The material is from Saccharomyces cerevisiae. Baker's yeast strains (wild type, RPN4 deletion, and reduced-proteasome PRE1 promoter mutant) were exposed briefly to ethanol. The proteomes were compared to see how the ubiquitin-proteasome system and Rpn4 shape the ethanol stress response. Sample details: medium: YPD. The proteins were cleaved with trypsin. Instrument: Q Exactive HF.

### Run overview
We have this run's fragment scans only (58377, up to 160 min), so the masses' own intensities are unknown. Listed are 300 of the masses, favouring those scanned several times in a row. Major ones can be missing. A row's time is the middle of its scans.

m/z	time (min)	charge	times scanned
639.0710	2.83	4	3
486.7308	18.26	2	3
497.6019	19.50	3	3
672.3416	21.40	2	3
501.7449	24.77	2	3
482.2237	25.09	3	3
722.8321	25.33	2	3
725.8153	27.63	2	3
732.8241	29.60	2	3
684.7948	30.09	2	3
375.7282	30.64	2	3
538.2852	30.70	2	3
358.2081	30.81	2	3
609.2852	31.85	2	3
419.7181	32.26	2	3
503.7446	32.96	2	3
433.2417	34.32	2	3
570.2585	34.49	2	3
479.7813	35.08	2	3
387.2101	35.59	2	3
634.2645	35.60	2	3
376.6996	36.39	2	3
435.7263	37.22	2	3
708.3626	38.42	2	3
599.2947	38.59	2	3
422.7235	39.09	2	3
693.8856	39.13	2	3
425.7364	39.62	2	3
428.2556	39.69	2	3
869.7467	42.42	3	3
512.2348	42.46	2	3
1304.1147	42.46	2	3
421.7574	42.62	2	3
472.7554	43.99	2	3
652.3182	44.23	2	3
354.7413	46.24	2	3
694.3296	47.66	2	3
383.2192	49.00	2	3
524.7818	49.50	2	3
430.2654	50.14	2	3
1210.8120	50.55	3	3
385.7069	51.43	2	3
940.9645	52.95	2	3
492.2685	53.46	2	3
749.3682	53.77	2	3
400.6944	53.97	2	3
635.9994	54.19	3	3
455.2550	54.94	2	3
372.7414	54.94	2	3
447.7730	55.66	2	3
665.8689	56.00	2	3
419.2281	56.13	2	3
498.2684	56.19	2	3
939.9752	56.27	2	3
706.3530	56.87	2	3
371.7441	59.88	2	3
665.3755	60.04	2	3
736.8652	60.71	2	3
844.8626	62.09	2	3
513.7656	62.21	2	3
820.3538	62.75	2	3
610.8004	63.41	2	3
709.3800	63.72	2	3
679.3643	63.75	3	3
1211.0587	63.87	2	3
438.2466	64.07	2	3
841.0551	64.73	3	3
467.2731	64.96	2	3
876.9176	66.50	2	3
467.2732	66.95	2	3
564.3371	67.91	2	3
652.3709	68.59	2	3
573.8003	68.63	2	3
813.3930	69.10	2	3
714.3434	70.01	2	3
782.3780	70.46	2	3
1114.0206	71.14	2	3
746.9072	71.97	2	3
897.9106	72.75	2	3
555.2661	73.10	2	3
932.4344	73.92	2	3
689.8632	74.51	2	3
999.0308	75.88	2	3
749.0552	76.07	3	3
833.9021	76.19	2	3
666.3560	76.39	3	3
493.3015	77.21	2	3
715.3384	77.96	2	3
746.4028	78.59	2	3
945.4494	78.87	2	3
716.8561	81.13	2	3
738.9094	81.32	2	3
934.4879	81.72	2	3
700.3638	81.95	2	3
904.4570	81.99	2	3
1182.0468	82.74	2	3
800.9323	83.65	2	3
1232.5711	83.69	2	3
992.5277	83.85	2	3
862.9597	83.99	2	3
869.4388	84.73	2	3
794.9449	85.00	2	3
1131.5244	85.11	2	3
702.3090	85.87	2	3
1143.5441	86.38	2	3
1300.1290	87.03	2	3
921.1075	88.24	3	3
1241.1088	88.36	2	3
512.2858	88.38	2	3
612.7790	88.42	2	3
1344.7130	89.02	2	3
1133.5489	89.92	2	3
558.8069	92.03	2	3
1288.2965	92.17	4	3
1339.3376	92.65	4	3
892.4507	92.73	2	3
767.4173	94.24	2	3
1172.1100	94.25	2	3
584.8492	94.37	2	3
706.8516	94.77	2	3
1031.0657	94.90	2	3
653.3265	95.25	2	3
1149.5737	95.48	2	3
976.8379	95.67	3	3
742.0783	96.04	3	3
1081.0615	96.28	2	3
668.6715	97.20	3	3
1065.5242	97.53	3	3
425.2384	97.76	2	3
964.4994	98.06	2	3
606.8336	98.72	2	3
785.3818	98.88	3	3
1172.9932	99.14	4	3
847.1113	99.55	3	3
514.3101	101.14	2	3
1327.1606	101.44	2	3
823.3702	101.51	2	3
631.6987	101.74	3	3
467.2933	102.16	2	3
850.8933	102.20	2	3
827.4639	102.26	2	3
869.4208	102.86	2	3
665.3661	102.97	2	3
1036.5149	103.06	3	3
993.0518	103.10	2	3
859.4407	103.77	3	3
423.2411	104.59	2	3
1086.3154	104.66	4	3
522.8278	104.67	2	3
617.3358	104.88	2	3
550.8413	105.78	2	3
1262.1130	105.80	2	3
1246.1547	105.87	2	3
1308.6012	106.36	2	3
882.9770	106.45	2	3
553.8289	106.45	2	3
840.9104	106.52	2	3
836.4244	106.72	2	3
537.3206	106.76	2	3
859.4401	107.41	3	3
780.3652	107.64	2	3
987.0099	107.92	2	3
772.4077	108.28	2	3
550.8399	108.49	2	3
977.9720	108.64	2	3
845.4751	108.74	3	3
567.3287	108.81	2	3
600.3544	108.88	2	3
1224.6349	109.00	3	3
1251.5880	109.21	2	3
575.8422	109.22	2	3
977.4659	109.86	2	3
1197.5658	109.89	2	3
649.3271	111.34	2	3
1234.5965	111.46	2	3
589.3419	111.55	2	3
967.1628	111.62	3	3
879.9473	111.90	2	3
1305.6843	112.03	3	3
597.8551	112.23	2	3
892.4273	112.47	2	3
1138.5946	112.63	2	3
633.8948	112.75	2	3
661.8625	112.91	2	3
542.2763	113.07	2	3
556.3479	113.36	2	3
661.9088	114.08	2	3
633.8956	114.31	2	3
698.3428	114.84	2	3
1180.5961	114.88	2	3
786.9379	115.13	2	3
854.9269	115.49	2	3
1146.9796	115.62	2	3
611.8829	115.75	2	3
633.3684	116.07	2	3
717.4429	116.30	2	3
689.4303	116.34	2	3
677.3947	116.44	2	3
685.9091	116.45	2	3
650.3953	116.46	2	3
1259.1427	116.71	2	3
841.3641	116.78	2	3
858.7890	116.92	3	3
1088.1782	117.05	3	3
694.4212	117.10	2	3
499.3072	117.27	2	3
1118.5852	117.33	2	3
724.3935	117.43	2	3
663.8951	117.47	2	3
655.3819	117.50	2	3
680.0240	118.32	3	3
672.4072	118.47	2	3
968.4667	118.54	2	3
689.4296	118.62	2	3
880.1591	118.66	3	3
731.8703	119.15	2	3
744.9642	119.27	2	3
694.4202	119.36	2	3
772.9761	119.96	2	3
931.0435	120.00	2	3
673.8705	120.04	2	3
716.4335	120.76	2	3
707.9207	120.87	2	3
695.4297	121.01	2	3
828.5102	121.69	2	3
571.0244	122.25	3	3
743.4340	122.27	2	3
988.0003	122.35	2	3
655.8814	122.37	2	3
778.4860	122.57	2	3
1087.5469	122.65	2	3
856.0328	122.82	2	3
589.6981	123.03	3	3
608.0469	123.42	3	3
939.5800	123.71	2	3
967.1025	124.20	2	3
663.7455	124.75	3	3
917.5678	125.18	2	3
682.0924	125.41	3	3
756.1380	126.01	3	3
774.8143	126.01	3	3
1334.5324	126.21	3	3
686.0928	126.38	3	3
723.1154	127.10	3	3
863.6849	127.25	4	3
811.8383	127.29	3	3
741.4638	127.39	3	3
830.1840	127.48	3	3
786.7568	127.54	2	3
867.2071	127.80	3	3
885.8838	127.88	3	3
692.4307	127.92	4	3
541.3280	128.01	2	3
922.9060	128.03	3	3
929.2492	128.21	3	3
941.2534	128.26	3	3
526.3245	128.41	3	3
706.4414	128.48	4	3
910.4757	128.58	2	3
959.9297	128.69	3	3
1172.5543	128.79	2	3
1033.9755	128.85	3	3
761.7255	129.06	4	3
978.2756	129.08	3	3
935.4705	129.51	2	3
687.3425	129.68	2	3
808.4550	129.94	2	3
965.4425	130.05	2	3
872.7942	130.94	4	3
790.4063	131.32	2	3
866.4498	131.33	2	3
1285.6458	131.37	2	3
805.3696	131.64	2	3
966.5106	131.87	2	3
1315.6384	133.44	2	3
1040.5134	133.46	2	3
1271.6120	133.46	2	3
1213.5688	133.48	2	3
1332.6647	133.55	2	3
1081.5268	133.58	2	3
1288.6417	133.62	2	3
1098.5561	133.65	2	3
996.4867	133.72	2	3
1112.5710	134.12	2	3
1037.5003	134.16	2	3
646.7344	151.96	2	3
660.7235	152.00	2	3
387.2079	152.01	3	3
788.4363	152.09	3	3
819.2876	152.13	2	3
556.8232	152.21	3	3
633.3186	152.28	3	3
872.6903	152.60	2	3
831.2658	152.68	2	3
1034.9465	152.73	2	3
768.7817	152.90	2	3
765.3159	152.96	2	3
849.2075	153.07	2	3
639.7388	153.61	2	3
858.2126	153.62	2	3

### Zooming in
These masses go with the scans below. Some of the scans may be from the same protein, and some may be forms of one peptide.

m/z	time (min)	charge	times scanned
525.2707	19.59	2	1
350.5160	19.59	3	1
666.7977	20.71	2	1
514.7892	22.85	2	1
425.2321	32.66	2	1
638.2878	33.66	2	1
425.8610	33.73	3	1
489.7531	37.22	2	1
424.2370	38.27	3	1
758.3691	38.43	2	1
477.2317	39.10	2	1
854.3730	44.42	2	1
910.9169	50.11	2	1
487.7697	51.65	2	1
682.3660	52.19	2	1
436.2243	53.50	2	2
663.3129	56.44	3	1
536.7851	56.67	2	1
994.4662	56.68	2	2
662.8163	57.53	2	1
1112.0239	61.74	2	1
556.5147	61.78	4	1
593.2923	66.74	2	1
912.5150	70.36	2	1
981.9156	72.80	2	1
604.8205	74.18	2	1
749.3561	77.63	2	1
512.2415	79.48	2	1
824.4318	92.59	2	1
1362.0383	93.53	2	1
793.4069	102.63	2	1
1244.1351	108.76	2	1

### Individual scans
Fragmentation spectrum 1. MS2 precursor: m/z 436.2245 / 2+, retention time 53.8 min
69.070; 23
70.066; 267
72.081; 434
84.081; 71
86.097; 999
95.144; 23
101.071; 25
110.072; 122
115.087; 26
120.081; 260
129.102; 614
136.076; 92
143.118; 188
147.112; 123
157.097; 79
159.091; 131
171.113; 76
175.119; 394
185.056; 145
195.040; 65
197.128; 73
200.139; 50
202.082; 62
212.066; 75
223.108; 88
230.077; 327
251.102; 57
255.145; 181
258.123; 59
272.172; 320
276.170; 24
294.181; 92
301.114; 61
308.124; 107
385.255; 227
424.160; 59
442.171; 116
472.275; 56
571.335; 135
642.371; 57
Matched peaks:
immonium L/I: 86.10
y1: 175.12
b2: 230.08
y2: 272.17
immonium P: 70.07
y3: 385.26
y2-NH3: 255.15
y4: 571.34
immonium W: 159.09
b2-H2O: 212.07
a2: 202.08
b3: 301.11
int AW: 258.12
y5: 642.37
Ranking:
- DNAWIPR (50%)
- DNAWLPR (50%)
Mass alone cannot separate the I and L versions.
From: Elongation factor 3A (YEF3, P16521) (or a close relative)

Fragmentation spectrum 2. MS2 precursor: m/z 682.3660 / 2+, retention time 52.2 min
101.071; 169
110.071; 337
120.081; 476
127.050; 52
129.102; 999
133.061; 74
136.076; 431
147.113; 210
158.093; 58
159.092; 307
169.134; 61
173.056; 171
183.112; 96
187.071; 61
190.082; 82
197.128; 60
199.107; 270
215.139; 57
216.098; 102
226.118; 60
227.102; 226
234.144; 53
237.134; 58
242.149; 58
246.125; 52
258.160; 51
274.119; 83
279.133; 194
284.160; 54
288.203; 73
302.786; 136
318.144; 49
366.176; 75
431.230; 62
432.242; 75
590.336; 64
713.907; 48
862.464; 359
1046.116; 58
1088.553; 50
Matched peaks:
y1-H2O: 129.10
immonium F: 120.08
immonium Y: 136.08
y8: 862.46
y1: 147.11
y4: 432.24
int PGYL: 431.23
b2-H2O: 258.16
y10: 1088.55
int PGY: 318.14
Ranking:
- KFPEPGYLEGVK (80%)
From: Elongation factor 3A (YEF3, P16521), if the peptide is right

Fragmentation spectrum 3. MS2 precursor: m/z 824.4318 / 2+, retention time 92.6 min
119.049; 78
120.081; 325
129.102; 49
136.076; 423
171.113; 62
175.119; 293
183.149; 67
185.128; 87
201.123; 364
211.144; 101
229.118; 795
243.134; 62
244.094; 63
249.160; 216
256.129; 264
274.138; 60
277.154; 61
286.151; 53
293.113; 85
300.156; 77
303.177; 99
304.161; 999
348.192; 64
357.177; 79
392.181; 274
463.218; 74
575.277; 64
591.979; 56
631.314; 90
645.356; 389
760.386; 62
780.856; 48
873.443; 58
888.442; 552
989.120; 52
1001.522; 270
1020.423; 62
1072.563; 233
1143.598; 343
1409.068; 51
Matched peaks:
y2: 304.16
b2: 229.12
y8: 888.44
immonium Y: 136.08
y5: 645.36
a2: 201.12
y11: 1143.60
y1: 175.12
b3: 392.18
y9: 1001.52
y10: 1072.56
int YI-CO: 249.16
int IA: 185.13
int EY: 293.11
int IGAD: 357.18
int ADL: 300.16
int YIA: 348.19
int GAD: 244.09
y6: 760.39
int IG: 171.11
int YI: 277.15
y2-H2O: 286.15
Ranking:
- VEYIAAIGADLIDER (99%)
From: Elongation factor 3A (YEF3, P16521)

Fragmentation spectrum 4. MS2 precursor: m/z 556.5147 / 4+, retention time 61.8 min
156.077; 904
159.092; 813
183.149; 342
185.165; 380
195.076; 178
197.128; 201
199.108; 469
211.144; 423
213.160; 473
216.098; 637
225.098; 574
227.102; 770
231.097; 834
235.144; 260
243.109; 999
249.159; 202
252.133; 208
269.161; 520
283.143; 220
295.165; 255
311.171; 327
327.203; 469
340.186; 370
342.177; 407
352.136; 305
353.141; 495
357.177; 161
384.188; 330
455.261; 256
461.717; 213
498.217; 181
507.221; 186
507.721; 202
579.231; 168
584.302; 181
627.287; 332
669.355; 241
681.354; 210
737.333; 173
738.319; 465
Matched peaks:
y2: 243.11
y1: 156.08
y2-H2O: 225.10
y3: 342.18
int PEI: 340.19
y4: 455.26
y6: 681.35
b8++ isotope: 507.72
b8++: 507.22
y5: 584.30
b8-H2O++: 498.22
Ranking:
- KEIEEHC(cam)SMLGLDPEIVSH (90%)
From: Elongation factor 3A (YEF3, P16521)

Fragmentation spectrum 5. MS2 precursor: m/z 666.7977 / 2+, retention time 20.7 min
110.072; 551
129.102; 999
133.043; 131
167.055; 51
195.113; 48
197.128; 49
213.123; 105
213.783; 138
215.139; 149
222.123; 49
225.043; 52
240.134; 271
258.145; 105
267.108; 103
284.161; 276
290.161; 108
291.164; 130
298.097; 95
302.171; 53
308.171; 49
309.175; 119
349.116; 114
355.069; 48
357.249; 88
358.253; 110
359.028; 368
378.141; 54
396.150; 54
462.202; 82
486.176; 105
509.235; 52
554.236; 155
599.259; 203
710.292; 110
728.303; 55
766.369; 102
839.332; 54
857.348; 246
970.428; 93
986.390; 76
Matched peaks:
immonium H: 110.07
b2-H2O: 240.13
immonium C(cam): 133.04
b2: 258.15
b6: 766.37
Ranking:
- KEIEEHC(cam)SMLG (55%)
From: Elongation factor 3A (YEF3, P16521), if the peptide is right

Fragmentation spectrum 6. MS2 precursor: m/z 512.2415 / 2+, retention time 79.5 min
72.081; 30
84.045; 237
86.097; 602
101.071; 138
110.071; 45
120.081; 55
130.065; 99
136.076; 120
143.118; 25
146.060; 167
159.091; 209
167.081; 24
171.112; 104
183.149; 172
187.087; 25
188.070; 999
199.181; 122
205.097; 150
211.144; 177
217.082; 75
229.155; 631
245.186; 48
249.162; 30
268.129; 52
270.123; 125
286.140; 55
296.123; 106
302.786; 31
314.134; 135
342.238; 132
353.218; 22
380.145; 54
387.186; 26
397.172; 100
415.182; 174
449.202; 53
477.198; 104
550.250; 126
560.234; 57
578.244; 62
Matched peaks:
immonium L/I: 86.10
immonium E-H2O: 84.05
immonium W: 159.09
b4: 415.18
y1: 205.10
immonium Q: 101.07
int PSE: 314.13
a5: 550.25
immonium Y: 136.08
int PSE-H2O: 296.12
int PSEY: 477.20
a2: 171.11
b4-H2O: 397.17
b5: 578.24
b5-H2O: 560.23
b3: 286.14
int SEY: 380.15
b3-H2O: 268.13
a4: 387.19
y1-H2O: 187.09
Ranking:
- TPSEYIQW (80%)
From: Elongation factor 3A (YEF3, P16521) (or a close relative), if the peptide is right

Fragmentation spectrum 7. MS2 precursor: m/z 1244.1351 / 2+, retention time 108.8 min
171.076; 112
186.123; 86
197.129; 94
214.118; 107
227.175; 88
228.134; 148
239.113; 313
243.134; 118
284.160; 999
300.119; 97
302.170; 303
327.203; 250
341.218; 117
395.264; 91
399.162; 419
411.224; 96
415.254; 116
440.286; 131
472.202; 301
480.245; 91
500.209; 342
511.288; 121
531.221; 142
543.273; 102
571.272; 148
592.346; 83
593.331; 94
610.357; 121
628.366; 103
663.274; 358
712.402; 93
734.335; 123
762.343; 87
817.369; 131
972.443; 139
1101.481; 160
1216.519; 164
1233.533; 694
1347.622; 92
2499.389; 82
Matched peaks:
b3-H2O: 284.16
y11: 1233.53
y3: 399.16
y5: 663.27
y4: 500.21
int TH: 239.11
b3: 302.17
int PTSGE: 472.20
int INV: 327.20
y11-NH3: 1216.52
int PTSGEV: 571.27
int IN: 228.13
int YTHE: 531.22
int LINV: 440.29
b6-H2O: 610.36
b5-H2O: 511.29
int EL: 243.13
int LIN: 341.22
b4: 415.25
b2-H2O: 171.08
int NV: 214.12
b6: 628.37
int LI: 227.18
y6: 762.34
int NV-CO: 186.12
Ranking:
- STLINVLTGELLPTSGEVYTHEN (90%)
From: Elongation factor 3A (YEF3, P16521) (or a close relative)

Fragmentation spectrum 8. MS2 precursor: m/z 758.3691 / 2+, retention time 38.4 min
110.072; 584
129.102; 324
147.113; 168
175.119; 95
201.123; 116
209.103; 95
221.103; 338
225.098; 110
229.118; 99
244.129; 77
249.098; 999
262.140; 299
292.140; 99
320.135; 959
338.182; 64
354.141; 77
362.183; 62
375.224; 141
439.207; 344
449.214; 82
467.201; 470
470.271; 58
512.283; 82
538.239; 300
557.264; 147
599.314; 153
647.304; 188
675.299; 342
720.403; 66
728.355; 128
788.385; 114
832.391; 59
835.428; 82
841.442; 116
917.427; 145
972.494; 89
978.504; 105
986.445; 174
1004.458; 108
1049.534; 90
Matched peaks:
b2: 249.10
b3: 320.14
immonium H: 110.07
b4: 467.20
a4: 439.21
b6: 675.30
a2: 221.10
y1-H2O: 129.10
b5: 538.24
y2: 262.14
a6: 647.30
b9-H2O: 986.45
y1: 147.11
y5: 599.31
b8: 917.43
y3: 375.22
y6: 728.36
y7: 841.44
int LD-CO: 201.12
b7: 788.39
int SH: 225.10
b9: 1004.46
y8: 978.50
a3: 292.14
int LD: 229.12
int HA: 209.10
y9: 1049.53
y4: 512.28
y2-H2O: 244.13
int ESH: 354.14
int SHL: 338.18
Ranking:
- (pyro)-QHAFAHIESHLDK (99%)
From: Elongation factor 3A (YEF3, P16521) (or a close relative)

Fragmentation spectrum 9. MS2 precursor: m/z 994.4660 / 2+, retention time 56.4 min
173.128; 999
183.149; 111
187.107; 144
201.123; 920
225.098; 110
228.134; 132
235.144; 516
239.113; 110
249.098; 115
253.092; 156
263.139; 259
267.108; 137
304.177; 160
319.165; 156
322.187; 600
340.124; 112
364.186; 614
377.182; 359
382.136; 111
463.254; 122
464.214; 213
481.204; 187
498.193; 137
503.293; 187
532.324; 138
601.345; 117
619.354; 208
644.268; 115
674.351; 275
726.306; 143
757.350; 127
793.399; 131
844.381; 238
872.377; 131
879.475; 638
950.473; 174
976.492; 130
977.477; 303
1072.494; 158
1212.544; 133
Matched peaks:
a2: 173.13
b2: 201.12
b3: 364.19
b7: 844.38
int VEHD: 481.20
b9: 1072.49
b11-H2O: 1212.54
b4: 463.25
int HSD: 340.12
int EHD: 382.14
Ranking:
- TVYVEHDIDGTHSDTSVL (70%)
From: Elongation factor 3A (YEF3, P16521), if the peptide is right

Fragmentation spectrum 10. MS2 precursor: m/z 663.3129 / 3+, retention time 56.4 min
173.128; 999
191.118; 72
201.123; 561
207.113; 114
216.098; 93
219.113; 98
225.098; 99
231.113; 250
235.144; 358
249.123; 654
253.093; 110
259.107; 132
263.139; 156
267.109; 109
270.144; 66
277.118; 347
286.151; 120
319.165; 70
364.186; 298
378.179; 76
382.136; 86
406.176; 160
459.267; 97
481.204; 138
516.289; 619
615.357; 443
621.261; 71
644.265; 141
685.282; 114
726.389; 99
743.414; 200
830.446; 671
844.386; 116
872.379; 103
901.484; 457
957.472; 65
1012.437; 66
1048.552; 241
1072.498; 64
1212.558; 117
Matched peaks:
a2: 173.13
b2: 201.12
b3: 364.19
int VEHD: 481.20
b11-H2O: 1212.56
b7: 844.39
int EHD: 382.14
b8: 957.47
b9: 1072.50
Ranking:
- TVYVEHDIDGTHSDTSVL (80%)
From: Elongation factor 3A (YEF3, P16521), if the peptide is right

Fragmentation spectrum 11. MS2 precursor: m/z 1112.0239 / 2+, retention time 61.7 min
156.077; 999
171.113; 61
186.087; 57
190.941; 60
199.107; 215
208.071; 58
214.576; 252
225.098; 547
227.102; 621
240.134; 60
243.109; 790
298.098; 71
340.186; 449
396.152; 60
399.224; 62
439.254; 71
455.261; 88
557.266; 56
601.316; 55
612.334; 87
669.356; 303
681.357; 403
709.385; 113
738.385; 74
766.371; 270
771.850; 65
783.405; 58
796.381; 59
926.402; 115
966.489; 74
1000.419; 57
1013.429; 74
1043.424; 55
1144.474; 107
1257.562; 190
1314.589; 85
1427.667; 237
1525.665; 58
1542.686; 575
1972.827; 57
Same neutral mass as scan 4, in a different charge state and at about the same time. Recurring here: scan 4's y1, y2, y4 and y6.
Matched peaks:
y1: 156.08
y2: 243.11
int PE: 227.10
b13: 1542.69
y2-H2O: 225.10
int PEI: 340.19
y6: 681.36
b6: 766.37
b12: 1427.67
int PE-CO: 199.11
b10: 1257.56
b7: 926.40
b9: 1144.47
y4: 455.26
b11: 1314.59
y9: 966.49
b8: 1013.43
int HC(cam): 298.10
int PEIV: 439.25
b13++: 771.85
int LGLD: 399.22
int LG: 171.11
b2-H2O: 240.13
int EEH: 396.15
y7: 796.38
b13-NH3: 1525.67
Ranking:
- KEIEEHC(cam)SMLGLDPEIVSH (99%)
From: Elongation factor 3A (YEF3, P16521)

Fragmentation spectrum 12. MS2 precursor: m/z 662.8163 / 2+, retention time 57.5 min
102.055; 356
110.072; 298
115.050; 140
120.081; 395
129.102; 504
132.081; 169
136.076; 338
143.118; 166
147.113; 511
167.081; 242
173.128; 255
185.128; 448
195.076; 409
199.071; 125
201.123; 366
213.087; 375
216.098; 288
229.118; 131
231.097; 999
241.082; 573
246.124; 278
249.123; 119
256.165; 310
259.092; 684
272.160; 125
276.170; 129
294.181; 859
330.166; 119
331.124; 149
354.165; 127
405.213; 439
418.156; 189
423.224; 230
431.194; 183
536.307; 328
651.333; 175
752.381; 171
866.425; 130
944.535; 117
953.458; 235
Matched peaks:
a2: 231.10
y2: 294.18
b2: 259.09
b2-H2O: 241.08
y1: 147.11
y1-H2O: 129.10
y3-H2O: 405.21
immonium F: 120.08
int LS: 201.12
a1: 102.06
y4: 536.31
int NT: 216.10
int LS-CO: 173.13
y8: 953.46
y3: 423.22
int SNTD: 418.16
y5: 651.33
y6: 752.38
int NTD: 331.12
int DL: 229.12
y7: 866.43
y2-H2O: 276.17
b3-H2O: 354.17
int ELS: 330.17
Ranking:
- EELSNTDLEFK (99%)
From: Elongation factor 3A (YEF3, P16521)

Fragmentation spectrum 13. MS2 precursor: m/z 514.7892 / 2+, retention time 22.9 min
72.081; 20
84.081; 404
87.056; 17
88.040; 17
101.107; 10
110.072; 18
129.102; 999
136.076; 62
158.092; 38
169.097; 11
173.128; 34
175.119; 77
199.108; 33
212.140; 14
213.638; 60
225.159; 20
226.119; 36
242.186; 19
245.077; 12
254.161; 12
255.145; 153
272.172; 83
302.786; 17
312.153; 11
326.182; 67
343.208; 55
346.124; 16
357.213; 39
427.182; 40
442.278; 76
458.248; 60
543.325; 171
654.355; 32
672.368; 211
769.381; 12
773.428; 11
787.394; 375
Matched peaks:
immonium K-NH3: 84.08
y7: 787.39
y6: 672.37
y5: 543.33
y2-NH3: 255.15
y2: 272.17
y1: 175.12
y4: 442.28
y3-NH3: 326.18
y8++: 458.25
y3: 343.21
b3: 357.21
y1-NH3: 158.09
y6-H2O: 654.36
immonium V: 72.08
b2-NH3: 225.16
b2: 242.19
immonium D: 88.04
int DET: 346.12
y2-H2O: 254.16
y7-H2O: 769.38
int DE: 245.08
int AP: 169.10
immonium K: 101.11
Ranking:
- LKDETVAPR (99%)
From: Elongation factor 3A (YEF3, P16521)

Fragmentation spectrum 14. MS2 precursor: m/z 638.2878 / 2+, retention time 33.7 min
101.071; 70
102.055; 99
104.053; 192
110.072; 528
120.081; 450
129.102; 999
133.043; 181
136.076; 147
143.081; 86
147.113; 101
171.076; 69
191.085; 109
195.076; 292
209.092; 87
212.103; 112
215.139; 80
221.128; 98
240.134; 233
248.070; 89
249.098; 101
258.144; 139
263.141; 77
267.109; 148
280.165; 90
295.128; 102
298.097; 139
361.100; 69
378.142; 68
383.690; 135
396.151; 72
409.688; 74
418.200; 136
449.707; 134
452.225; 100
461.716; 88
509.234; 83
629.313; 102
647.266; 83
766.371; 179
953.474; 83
Matched peaks:
immonium H: 110.07
b2-H2O: 240.13
immonium M: 104.05
immonium C(cam): 133.04
b6: 766.37
b2: 258.14
b6++: 383.69
b5: 629.31
immonium E: 102.06
y5: 647.27
int IEEH: 509.23
y2: 263.14
int EEH: 396.15
int EEH-H2O: 378.14
Ranking:
- KEIEEHC(cam)SML (70%)
From: Elongation factor 3A (YEF3, P16521), if the peptide is right

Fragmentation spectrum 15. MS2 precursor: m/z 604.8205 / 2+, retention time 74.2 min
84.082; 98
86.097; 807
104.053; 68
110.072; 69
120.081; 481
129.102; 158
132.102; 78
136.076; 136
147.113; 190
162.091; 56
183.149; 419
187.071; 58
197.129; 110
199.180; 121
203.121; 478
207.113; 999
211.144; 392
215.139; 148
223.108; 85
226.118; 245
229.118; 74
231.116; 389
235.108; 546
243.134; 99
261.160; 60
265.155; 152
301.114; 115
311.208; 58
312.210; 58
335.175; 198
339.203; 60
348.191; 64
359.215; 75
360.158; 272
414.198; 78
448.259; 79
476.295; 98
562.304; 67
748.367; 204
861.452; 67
Matched peaks:
a2: 207.11
immonium L/I: 86.10
b2: 235.11
immonium F: 120.08
y7: 748.37
y3: 335.18
y1: 147.11
y1-H2O: 129.10
int GEN: 301.11
immonium K-NH3: 84.08
y4: 448.26
int LGEN: 414.20
immonium M: 104.05
y5: 562.30
y8: 861.45
b3: 348.19
int FL: 261.16
int GE: 187.07
Ranking:
- SFLLGENIGMK (99%)
From: Elongation factor 3A (YEF3, P16521) (or a close relative)

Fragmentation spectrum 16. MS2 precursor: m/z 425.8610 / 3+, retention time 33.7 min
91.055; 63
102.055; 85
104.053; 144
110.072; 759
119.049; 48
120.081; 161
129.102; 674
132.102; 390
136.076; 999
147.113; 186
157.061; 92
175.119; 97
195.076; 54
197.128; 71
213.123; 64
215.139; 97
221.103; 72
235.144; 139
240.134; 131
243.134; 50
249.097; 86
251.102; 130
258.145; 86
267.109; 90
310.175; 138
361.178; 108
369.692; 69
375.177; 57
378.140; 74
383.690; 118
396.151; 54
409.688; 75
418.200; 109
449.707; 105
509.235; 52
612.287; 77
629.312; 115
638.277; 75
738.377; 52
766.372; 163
Matched peaks:
immonium H: 110.07
y1: 132.10
b6: 766.37
immonium M: 104.05
b2-H2O: 240.13
b6++: 383.69
b5: 629.31
b2: 258.15
immonium E: 102.06
b5-NH3: 612.29
int EEH-H2O: 378.14
b6-NH3++: 375.18
int EEH: 396.15
a6: 738.38
int IEEH: 509.24
Ranking:
- KEIEEHC(cam)SML (85%)
From: Elongation factor 3A (YEF3, P16521)

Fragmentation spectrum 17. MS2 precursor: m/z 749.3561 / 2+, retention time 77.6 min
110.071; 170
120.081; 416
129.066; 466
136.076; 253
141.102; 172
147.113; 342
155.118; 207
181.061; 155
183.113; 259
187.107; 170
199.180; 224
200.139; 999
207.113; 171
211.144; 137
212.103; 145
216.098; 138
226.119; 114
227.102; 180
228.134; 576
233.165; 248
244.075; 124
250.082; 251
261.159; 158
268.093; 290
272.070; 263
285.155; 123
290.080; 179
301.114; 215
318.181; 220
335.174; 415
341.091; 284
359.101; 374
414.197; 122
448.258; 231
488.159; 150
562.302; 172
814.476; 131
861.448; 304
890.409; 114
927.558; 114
Relative to scan 15, the neutral mass is about 289.07 Da heavier. The peaks in common include that scan's y1, y3, y4, y5 and y8.
Matched peaks:
immonium F: 120.08
y3: 335.17
b3-H2O: 359.10
y1: 147.11
y8: 861.45
b2-H2O: 272.07
y4: 448.26
int GEN: 301.11
b2: 290.08
y5: 562.30
int NIG: 285.16
int LGEN: 414.20
Ranking:
- EC(cam)SFLLGENIGMK (99%)
From: Elongation factor 3A (YEF3, P16521) (or a close relative)

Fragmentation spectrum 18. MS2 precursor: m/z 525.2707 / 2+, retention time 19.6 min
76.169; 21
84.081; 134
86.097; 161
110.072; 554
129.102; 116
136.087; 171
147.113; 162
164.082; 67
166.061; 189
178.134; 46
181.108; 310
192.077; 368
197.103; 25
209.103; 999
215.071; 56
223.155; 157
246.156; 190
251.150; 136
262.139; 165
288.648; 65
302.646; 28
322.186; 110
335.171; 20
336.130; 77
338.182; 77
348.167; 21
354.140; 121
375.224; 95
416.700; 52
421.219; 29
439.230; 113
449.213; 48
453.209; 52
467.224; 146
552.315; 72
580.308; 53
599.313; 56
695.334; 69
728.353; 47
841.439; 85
Against scan 8, this peptide measures about 466.20 Da lighter. Recurring here: that scan's y1, y2, y3, y5, y6 and y7. Moved by the same mass: scan 8's b6 to 209.10 (b2 here), b7 to 322.19 (b3 here).
Matched peaks:
b2: 209.10
immonium H: 110.07
a2: 181.11
y2: 262.14
y1: 147.11
immonium L/I: 86.10
int HI-CO: 223.16
int HIES: 467.22
int HI: 251.15
immonium K-NH3: 84.08
int ESH: 354.14
y1-H2O: 129.10
b3: 322.19
y3: 375.22
y7: 841.44
int SHL: 338.18
int ESH-H2O: 336.13
y5: 599.31
int SHLD: 453.21
y6: 728.35
y7++: 421.22
Ranking:
- AHIESHLDK (99%)
From: Elongation factor 3A (YEF3, P16521) (or a close relative)

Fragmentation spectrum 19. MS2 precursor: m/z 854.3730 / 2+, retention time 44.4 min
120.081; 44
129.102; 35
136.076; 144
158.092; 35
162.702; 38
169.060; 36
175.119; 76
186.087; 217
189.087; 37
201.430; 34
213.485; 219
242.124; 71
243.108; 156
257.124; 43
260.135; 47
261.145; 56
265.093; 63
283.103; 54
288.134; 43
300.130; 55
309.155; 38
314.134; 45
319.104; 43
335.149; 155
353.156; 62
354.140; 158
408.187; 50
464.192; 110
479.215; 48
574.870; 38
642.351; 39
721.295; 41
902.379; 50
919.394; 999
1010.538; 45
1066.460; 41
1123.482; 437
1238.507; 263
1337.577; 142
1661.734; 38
Matched peaks:
y7: 919.39
y9: 1123.48
y10: 1238.51
b2: 186.09
b4-NH3: 354.14
b3: 243.11
y2: 335.15
y11: 1337.58
y3: 464.19
y1: 175.12
b4-H2O: 353.16
int NGQ: 300.13
immonium F: 120.08
y8: 1066.46
y5: 721.30
b2-NH3: 169.06
a2: 158.09
Ranking:
- ANGQVDGFPTQEEC(cam)R (99%)
From: Elongation factor 3A (YEF3, P16521)

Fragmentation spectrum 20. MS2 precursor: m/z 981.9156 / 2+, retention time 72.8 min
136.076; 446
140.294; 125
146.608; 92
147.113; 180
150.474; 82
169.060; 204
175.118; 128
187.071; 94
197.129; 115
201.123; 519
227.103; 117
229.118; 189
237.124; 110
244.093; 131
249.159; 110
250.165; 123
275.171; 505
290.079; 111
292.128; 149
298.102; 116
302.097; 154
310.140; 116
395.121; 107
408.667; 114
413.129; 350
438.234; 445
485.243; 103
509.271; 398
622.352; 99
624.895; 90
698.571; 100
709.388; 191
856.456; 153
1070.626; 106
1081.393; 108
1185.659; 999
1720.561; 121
Matched peaks:
y2-NH3: 201.12
y3: 275.17
immonium Y: 136.08
y4: 438.23
y5: 509.27
b4-H2O: 413.13
b2-H2O: 169.06
y7: 709.39
int DL: 229.12
y1: 147.11
int GED: 302.10
y8: 856.46
int AYG: 292.13
b3-H2O: 298.10
int C(cam)E: 290.08
y6: 622.35
b2: 187.07
Ranking:
- EGEDLC(cam)NC(cam)EFSLAYGAK (99%)
From: Elongation factor 3A (YEF3, P16521) (or a close relative)

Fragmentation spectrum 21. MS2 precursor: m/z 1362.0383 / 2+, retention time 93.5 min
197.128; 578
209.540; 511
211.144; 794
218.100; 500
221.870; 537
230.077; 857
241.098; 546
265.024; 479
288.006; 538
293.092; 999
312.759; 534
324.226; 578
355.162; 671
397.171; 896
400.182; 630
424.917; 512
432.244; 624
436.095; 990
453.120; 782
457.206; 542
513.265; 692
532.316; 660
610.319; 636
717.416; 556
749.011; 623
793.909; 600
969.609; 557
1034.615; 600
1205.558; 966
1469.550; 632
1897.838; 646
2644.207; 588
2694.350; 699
Matched peaks:
y2: 293.09
y3-NH3: 436.10
y3: 453.12
b5: 513.27
b6: 610.32
b4: 400.18
Ranking:
- AVDNIPVGPNFDDEEDEGEDLC(cam)NC(cam) (60%)
From: Elongation factor 3A (YEF3, P16521), if the peptide is right

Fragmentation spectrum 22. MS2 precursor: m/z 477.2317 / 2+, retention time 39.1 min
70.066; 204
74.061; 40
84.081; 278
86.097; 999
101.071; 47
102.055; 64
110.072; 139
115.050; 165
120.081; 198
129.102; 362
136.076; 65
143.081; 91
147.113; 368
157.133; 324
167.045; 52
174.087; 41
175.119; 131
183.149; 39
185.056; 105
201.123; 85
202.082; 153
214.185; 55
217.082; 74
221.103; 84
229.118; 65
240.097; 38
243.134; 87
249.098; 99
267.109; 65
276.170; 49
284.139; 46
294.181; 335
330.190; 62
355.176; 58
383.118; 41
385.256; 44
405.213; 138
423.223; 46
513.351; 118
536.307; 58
Compared with scan 12, this peptide measures about 371.17 Da lighter. Shared peaks include scan 12's y1, y2, y3 and y4.
Matched peaks:
immonium L/I: 86.10
y1: 147.11
y1-H2O: 129.10
y2: 294.18
immonium K-NH3: 84.08
immonium F: 120.08
b2: 202.08
y3-H2O: 405.21
b2-NH3: 185.06
int LE: 243.13
int DL-CO: 201.12
int TD: 217.08
int DL: 229.12
immonium E: 102.06
y4: 536.31
y2-H2O: 276.17
y3: 423.22
a2: 174.09
immonium T: 74.06
Ranking:
- SNTDLEFK (99%)
From: Elongation factor 3A (YEF3, P16521)

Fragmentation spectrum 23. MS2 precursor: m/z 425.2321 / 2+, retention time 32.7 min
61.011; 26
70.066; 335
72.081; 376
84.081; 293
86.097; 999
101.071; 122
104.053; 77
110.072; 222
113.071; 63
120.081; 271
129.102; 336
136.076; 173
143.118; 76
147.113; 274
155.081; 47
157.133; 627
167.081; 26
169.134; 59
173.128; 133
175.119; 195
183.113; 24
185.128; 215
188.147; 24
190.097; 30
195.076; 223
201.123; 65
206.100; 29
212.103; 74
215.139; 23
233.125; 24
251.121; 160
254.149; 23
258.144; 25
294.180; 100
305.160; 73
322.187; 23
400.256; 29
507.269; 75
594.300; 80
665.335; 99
Matched peaks:
immonium L/I: 86.10
a2: 157.13
immonium F: 120.08
b2: 185.13
y1: 175.12
immonium Q: 101.07
y6: 665.34
y5: 594.30
y4: 507.27
y2-NH3: 305.16
y2: 322.19
Ranking:
- ALASGQFR (98%)
From: Elongation factor 3A (YEF3, P16521) (or a close relative)

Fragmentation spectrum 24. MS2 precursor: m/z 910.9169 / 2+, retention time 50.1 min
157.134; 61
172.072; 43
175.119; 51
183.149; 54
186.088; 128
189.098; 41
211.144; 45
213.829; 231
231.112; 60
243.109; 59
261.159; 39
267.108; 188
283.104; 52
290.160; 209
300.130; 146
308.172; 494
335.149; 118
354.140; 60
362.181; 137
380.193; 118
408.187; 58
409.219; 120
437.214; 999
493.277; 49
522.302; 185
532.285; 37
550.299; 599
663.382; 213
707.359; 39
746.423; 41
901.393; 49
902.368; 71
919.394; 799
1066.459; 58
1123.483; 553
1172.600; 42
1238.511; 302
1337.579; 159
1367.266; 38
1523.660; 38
Compared with scan 19, the neutral mass is about 113.09 Da heavier. Shared peaks include that scan's y1, y2, y7, y8, y9, y10 and y11.
Matched peaks:
y7: 919.39
y9: 1123.48
y10: 1238.51
y11: 1337.58
int NGQ: 300.13
y2: 335.15
y7-NH3: 902.37
a2: 157.13
int ANG: 243.11
y8: 1066.46
y1: 175.12
Ranking:
- IANGQVDGFPTQEEC(cam)R (90%)
From: Elongation factor 3A (YEF3, P16521)

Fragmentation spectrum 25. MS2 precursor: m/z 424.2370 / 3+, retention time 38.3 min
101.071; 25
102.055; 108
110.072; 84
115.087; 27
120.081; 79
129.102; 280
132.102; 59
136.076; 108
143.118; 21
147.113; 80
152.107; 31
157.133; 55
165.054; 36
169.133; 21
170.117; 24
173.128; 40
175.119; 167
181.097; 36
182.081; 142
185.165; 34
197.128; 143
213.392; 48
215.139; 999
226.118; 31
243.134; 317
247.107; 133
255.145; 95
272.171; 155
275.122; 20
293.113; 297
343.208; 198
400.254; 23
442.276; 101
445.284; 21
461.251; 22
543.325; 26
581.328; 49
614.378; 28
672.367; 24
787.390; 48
Relative to scan 13, this peptide measures about 242.13 Da heavier. The peaks in common include scan 13's y1, y2, y3, y4, y5, y6 and y7.
Matched peaks:
a2: 215.14
b2: 243.13
y3: 343.21
y1: 175.12
y2: 272.17
a1: 102.06
y4: 442.28
y2-NH3: 255.15
b5-H2O: 581.33
y7: 787.39
y5: 543.33
y6: 672.37
Ranking:
- ELLKDETVAPR (99%)
From: Elongation factor 3A (YEF3, P16521)

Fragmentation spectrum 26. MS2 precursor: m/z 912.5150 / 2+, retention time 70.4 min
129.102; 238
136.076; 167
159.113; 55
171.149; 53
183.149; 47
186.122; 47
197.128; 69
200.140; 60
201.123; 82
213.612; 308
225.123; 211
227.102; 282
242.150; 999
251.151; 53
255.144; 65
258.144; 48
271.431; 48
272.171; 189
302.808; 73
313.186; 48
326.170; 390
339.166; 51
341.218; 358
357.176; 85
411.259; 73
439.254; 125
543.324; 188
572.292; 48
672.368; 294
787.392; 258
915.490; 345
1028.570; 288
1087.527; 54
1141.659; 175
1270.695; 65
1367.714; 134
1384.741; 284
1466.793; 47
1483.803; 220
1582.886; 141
Relative to scan 25, this peptide measures about 553.33 Da heavier. Shared peaks include scan 25's y2, y5, y6 and y7.
Matched peaks:
b2: 242.15
b3: 341.22
y8: 915.49
y6: 672.37
y9: 1028.57
y12: 1384.74
y7: 787.39
y13: 1483.80
b2-NH3: 225.12
y2: 272.17
y5: 543.32
y10: 1141.66
y14: 1582.89
y12-NH3: 1367.71
int NEL: 357.18
int TV: 201.12
y2-NH3: 255.14
y11: 1270.70
int NEL-H2O: 339.17
int VVN: 313.19
y13-NH3: 1466.79
Ranking:
- LQVVNELLKDETVAPR (99%)
From: Elongation factor 3A (YEF3, P16521)

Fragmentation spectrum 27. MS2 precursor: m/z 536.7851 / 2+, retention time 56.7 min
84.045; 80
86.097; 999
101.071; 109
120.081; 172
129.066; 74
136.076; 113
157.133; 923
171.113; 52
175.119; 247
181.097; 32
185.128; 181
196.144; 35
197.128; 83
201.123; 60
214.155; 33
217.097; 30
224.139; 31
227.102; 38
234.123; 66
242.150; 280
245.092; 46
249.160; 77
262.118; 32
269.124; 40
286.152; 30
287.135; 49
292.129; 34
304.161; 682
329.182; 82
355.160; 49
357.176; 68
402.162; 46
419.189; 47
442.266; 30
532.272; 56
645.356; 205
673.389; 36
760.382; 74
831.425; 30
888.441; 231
Relative to scan 3, this peptide measures about 575.29 Da lighter. Shared peaks include that scan's y1, y2, y5, y6 and y8.
Matched peaks:
immonium L/I: 86.10
a2: 157.13
y2: 304.16
b3: 242.15
y1: 175.12
y8: 888.44
y5: 645.36
b2: 185.13
int GA-CO: 101.07
immonium E-H2O: 84.05
int GA: 129.07
y6: 760.38
int IGAD: 357.18
y4: 532.27
int IG: 171.11
y2-NH3: 287.14
y3: 419.19
y3-NH3: 402.16
a3: 214.16
b3-H2O: 224.14
y2-H2O: 286.15
y7: 831.43
Ranking:
- AIGADLIDER (99%)
From: Elongation factor 3A (YEF3, P16521)

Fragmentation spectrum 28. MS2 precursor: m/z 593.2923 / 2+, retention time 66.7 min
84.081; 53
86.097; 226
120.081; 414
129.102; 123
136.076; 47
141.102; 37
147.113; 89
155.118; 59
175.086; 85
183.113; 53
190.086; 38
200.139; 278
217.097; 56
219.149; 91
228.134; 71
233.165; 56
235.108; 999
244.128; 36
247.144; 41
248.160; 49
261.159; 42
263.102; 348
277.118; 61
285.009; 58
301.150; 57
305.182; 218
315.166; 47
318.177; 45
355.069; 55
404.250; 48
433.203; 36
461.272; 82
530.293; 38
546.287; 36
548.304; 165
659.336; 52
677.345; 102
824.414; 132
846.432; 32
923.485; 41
Matched peaks:
a2: 235.11
immonium F: 120.08
b2: 263.10
y3: 305.18
y6: 548.30
y8: 824.41
y1-H2O: 129.10
y7: 677.35
int FV-CO: 219.15
y1: 147.11
y5: 461.27
int FE: 277.12
int SGVG: 301.15
immonium K-NH3: 84.08
y7-H2O: 659.34
y2: 248.16
y4: 404.25
int GVGT: 315.17
y9: 923.49
int FV: 247.14
y6-H2O: 530.29
int SGV: 244.13
Ranking:
- DFVFESGVGTK (99%)
From: Elongation factor 3A (YEF3, P16521)

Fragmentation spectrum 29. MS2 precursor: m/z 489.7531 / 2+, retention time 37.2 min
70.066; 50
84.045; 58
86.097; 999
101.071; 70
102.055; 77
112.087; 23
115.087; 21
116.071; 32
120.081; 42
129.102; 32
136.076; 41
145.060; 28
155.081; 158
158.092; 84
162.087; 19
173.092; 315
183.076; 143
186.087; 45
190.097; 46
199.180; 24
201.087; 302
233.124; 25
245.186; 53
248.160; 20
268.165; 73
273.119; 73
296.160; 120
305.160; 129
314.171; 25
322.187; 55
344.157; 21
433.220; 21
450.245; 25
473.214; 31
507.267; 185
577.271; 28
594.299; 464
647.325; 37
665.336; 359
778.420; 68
Against scan 23, this peptide measures about 129.04 Da heavier. Shared peaks include that scan's y2, y4, y5 and y6. Moved by the same mass: scan 23's b2 to 314.17 (b3 here).
Matched peaks:
immonium L/I: 86.10
y5: 594.30
y6: 665.34
a2: 173.09
b2: 201.09
y4: 507.27
b2-H2O: 183.08
y2-NH3: 305.16
b3-H2O: 296.16
y1-NH3: 158.09
a1: 102.06
int SGQ: 273.12
immonium Q: 101.07
y7: 778.42
immonium E-H2O: 84.05
y2: 322.19
int GQ: 186.09
immonium F: 120.08
y6-H2O: 647.33
y5-NH3: 577.27
int SG: 145.06
y3: 450.25
b3: 314.17
immonium R-NH3: 112.09
int ASGQ: 344.16
y3-NH3: 433.22
Ranking:
- EALASGQFR (99%)
From: Elongation factor 3A (YEF3, P16521) (or a close relative)

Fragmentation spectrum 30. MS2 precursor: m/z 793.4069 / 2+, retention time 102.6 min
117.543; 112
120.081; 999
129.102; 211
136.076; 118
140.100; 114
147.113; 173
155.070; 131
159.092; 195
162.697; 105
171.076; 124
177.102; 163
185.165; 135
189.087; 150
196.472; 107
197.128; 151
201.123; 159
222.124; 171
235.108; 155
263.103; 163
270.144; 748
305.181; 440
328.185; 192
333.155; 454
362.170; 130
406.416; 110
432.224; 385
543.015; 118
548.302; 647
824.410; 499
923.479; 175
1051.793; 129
Compared with scan 28, the neutral mass is about 400.23 Da heavier. The peaks in common include scan 28's y1, y3, y6, y8 and y9.
Matched peaks:
immonium F: 120.08
b3-H2O: 270.14
y6: 548.30
y8: 824.41
y3: 305.18
y1-H2O: 129.10
int VLD: 328.19
y9: 923.48
y1: 147.11
int DF: 263.10
int DF-CO: 235.11
b2: 189.09
int DFV: 362.17
b2-H2O: 171.08
Ranking:
- TSVLDFVFESGVGTK (90%)
From: Elongation factor 3A (YEF3, P16521)

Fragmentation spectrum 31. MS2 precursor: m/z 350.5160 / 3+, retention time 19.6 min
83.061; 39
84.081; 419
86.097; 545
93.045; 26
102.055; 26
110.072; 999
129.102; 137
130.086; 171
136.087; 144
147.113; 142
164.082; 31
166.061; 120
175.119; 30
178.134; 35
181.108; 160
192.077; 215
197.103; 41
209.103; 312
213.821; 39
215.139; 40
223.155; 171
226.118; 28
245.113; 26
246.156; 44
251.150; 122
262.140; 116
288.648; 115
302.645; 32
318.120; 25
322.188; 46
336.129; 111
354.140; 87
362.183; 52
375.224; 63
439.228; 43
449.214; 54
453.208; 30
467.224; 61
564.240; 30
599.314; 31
Same neutral mass as scan 18, at another charge and at about the same time. The peaks in common include that scan's b2, b3, y1, y2, y3 and y5.
Matched peaks:
immonium H: 110.07
immonium L/I: 86.10
immonium K-NH3: 84.08
b2: 209.10
int HI-CO: 223.16
y1-NH3: 130.09
a2: 181.11
y1: 147.11
y1-H2O: 129.10
int HI: 251.15
y2: 262.14
int ESH-H2O: 336.13
int ESH: 354.14
y3: 375.22
int HIES: 467.22
b3: 322.19
y5: 599.31
int SHLD: 453.21
b4++: 226.12
y2-NH3: 245.11
immonium E: 102.06
Ranking:
- AHIESHLDK (99%)
From: Elongation factor 3A (YEF3, P16521) (or a close relative)

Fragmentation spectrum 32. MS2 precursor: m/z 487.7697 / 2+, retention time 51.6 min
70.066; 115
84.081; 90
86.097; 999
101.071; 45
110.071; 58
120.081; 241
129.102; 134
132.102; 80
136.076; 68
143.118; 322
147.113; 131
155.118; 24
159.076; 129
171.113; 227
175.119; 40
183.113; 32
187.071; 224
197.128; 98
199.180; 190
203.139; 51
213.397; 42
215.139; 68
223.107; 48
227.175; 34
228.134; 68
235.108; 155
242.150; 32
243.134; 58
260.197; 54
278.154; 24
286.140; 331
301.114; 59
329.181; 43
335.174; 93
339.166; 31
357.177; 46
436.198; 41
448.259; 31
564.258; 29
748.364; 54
Compared with scan 15, this peptide measures about 234.10 Da lighter. Shared peaks include that scan's y1, y3, y4 and y7.
Matched peaks:
immonium L/I: 86.10
a2: 199.18
y1-H2O: 129.10
y1: 147.11
y3: 335.17
immonium K-NH3: 84.08
int GEN: 301.11
y7: 748.36
int ENI: 357.18
b2: 227.18
y4: 448.26
int ENI-H2O: 339.17
y2: 278.15
Ranking:
- LLGENIGMK (85%)
From: Elongation factor 3A (YEF3, P16521) (or a close relative)

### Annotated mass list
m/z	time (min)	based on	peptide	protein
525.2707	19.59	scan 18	AHIESHLDK	YEF3 (or a close relative)
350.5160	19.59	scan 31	AHIESHLDK	YEF3 (or a close relative)
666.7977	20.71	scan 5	KEIEEHC(cam)SMLG (uncertain)	YEF3, if the peptide is right
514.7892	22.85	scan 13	LKDETVAPR	YEF3
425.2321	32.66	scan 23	ALASGQFR	YEF3 (or a close relative)
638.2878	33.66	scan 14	KEIEEHC(cam)SML (uncertain)	YEF3, if the peptide is right
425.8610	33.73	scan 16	KEIEEHC(cam)SML	YEF3
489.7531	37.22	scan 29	EALASGQFR	YEF3 (or a close relative)
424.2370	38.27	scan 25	ELLKDETVAPR	YEF3
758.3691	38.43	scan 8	(pyro)-QHAFAHIESHLDK	YEF3 (or a close relative)
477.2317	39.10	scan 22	SNTDLEFK	YEF3
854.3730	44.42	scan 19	ANGQVDGFPTQEEC(cam)R	YEF3
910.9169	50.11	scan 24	IANGQVDGFPTQEEC(cam)R	YEF3
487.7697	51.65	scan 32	LLGENIGMK	YEF3 (or a close relative)
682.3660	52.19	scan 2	KFPEPGYLEGVK (uncertain)	YEF3, if the peptide is right
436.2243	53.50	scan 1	DNAWIPR (I or L uncertain)	YEF3 (or a close relative)
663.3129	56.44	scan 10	TVYVEHDIDGTHSDTSVL (uncertain)	YEF3, if the peptide is right
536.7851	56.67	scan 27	AIGADLIDER	YEF3
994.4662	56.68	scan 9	TVYVEHDIDGTHSDTSVL (uncertain)	YEF3, if the peptide is right
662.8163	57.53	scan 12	EELSNTDLEFK	YEF3
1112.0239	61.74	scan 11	KEIEEHC(cam)SMLGLDPEIVSH	YEF3
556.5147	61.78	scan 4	KEIEEHC(cam)SMLGLDPEIVSH	YEF3
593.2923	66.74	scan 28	DFVFESGVGTK	YEF3
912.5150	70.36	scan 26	LQVVNELLKDETVAPR	YEF3
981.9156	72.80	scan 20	EGEDLC(cam)NC(cam)EFSLAYGAK	YEF3 (or a close relative)
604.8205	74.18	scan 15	SFLLGENIGMK	YEF3 (or a close relative)
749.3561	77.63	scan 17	EC(cam)SFLLGENIGMK	YEF3 (or a close relative)
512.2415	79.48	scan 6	TPSEYIQW (uncertain)	YEF3 (or a close relative), if the peptide is right
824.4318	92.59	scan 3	VEYIAAIGADLIDER	YEF3
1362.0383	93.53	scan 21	AVDNIPVGPNFDDEEDEGEDLC(cam)NC(cam) (uncertain)	YEF3, if the peptide is right
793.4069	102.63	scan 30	TSVLDFVFESGVGTK	YEF3
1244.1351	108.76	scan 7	STLINVLTGELLPTSGEVYTHEN	YEF3 (or a close relative)

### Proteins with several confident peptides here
- Scans 1, 3, 4, 7, 8, 11, 12, 13, 15, 16, 17, 18, 19, 20, 22, 23, 24, 25, 26, 27, 28, 29, 30, 31 and 32: 23 peptides of Elongation factor 3A (YEF3, P16521). These scans cover residues 342-357, 362-376, 427-443, 476-491, 506-520, 639-649, 708-730, 738-750, 813-825, 836-842, 860-868 and 873-891 of its 1044 residues. 10 of the peptides could also come from a close relative. Scans 2, 5, 6, 9, 10, 14 and 21 may belong here too.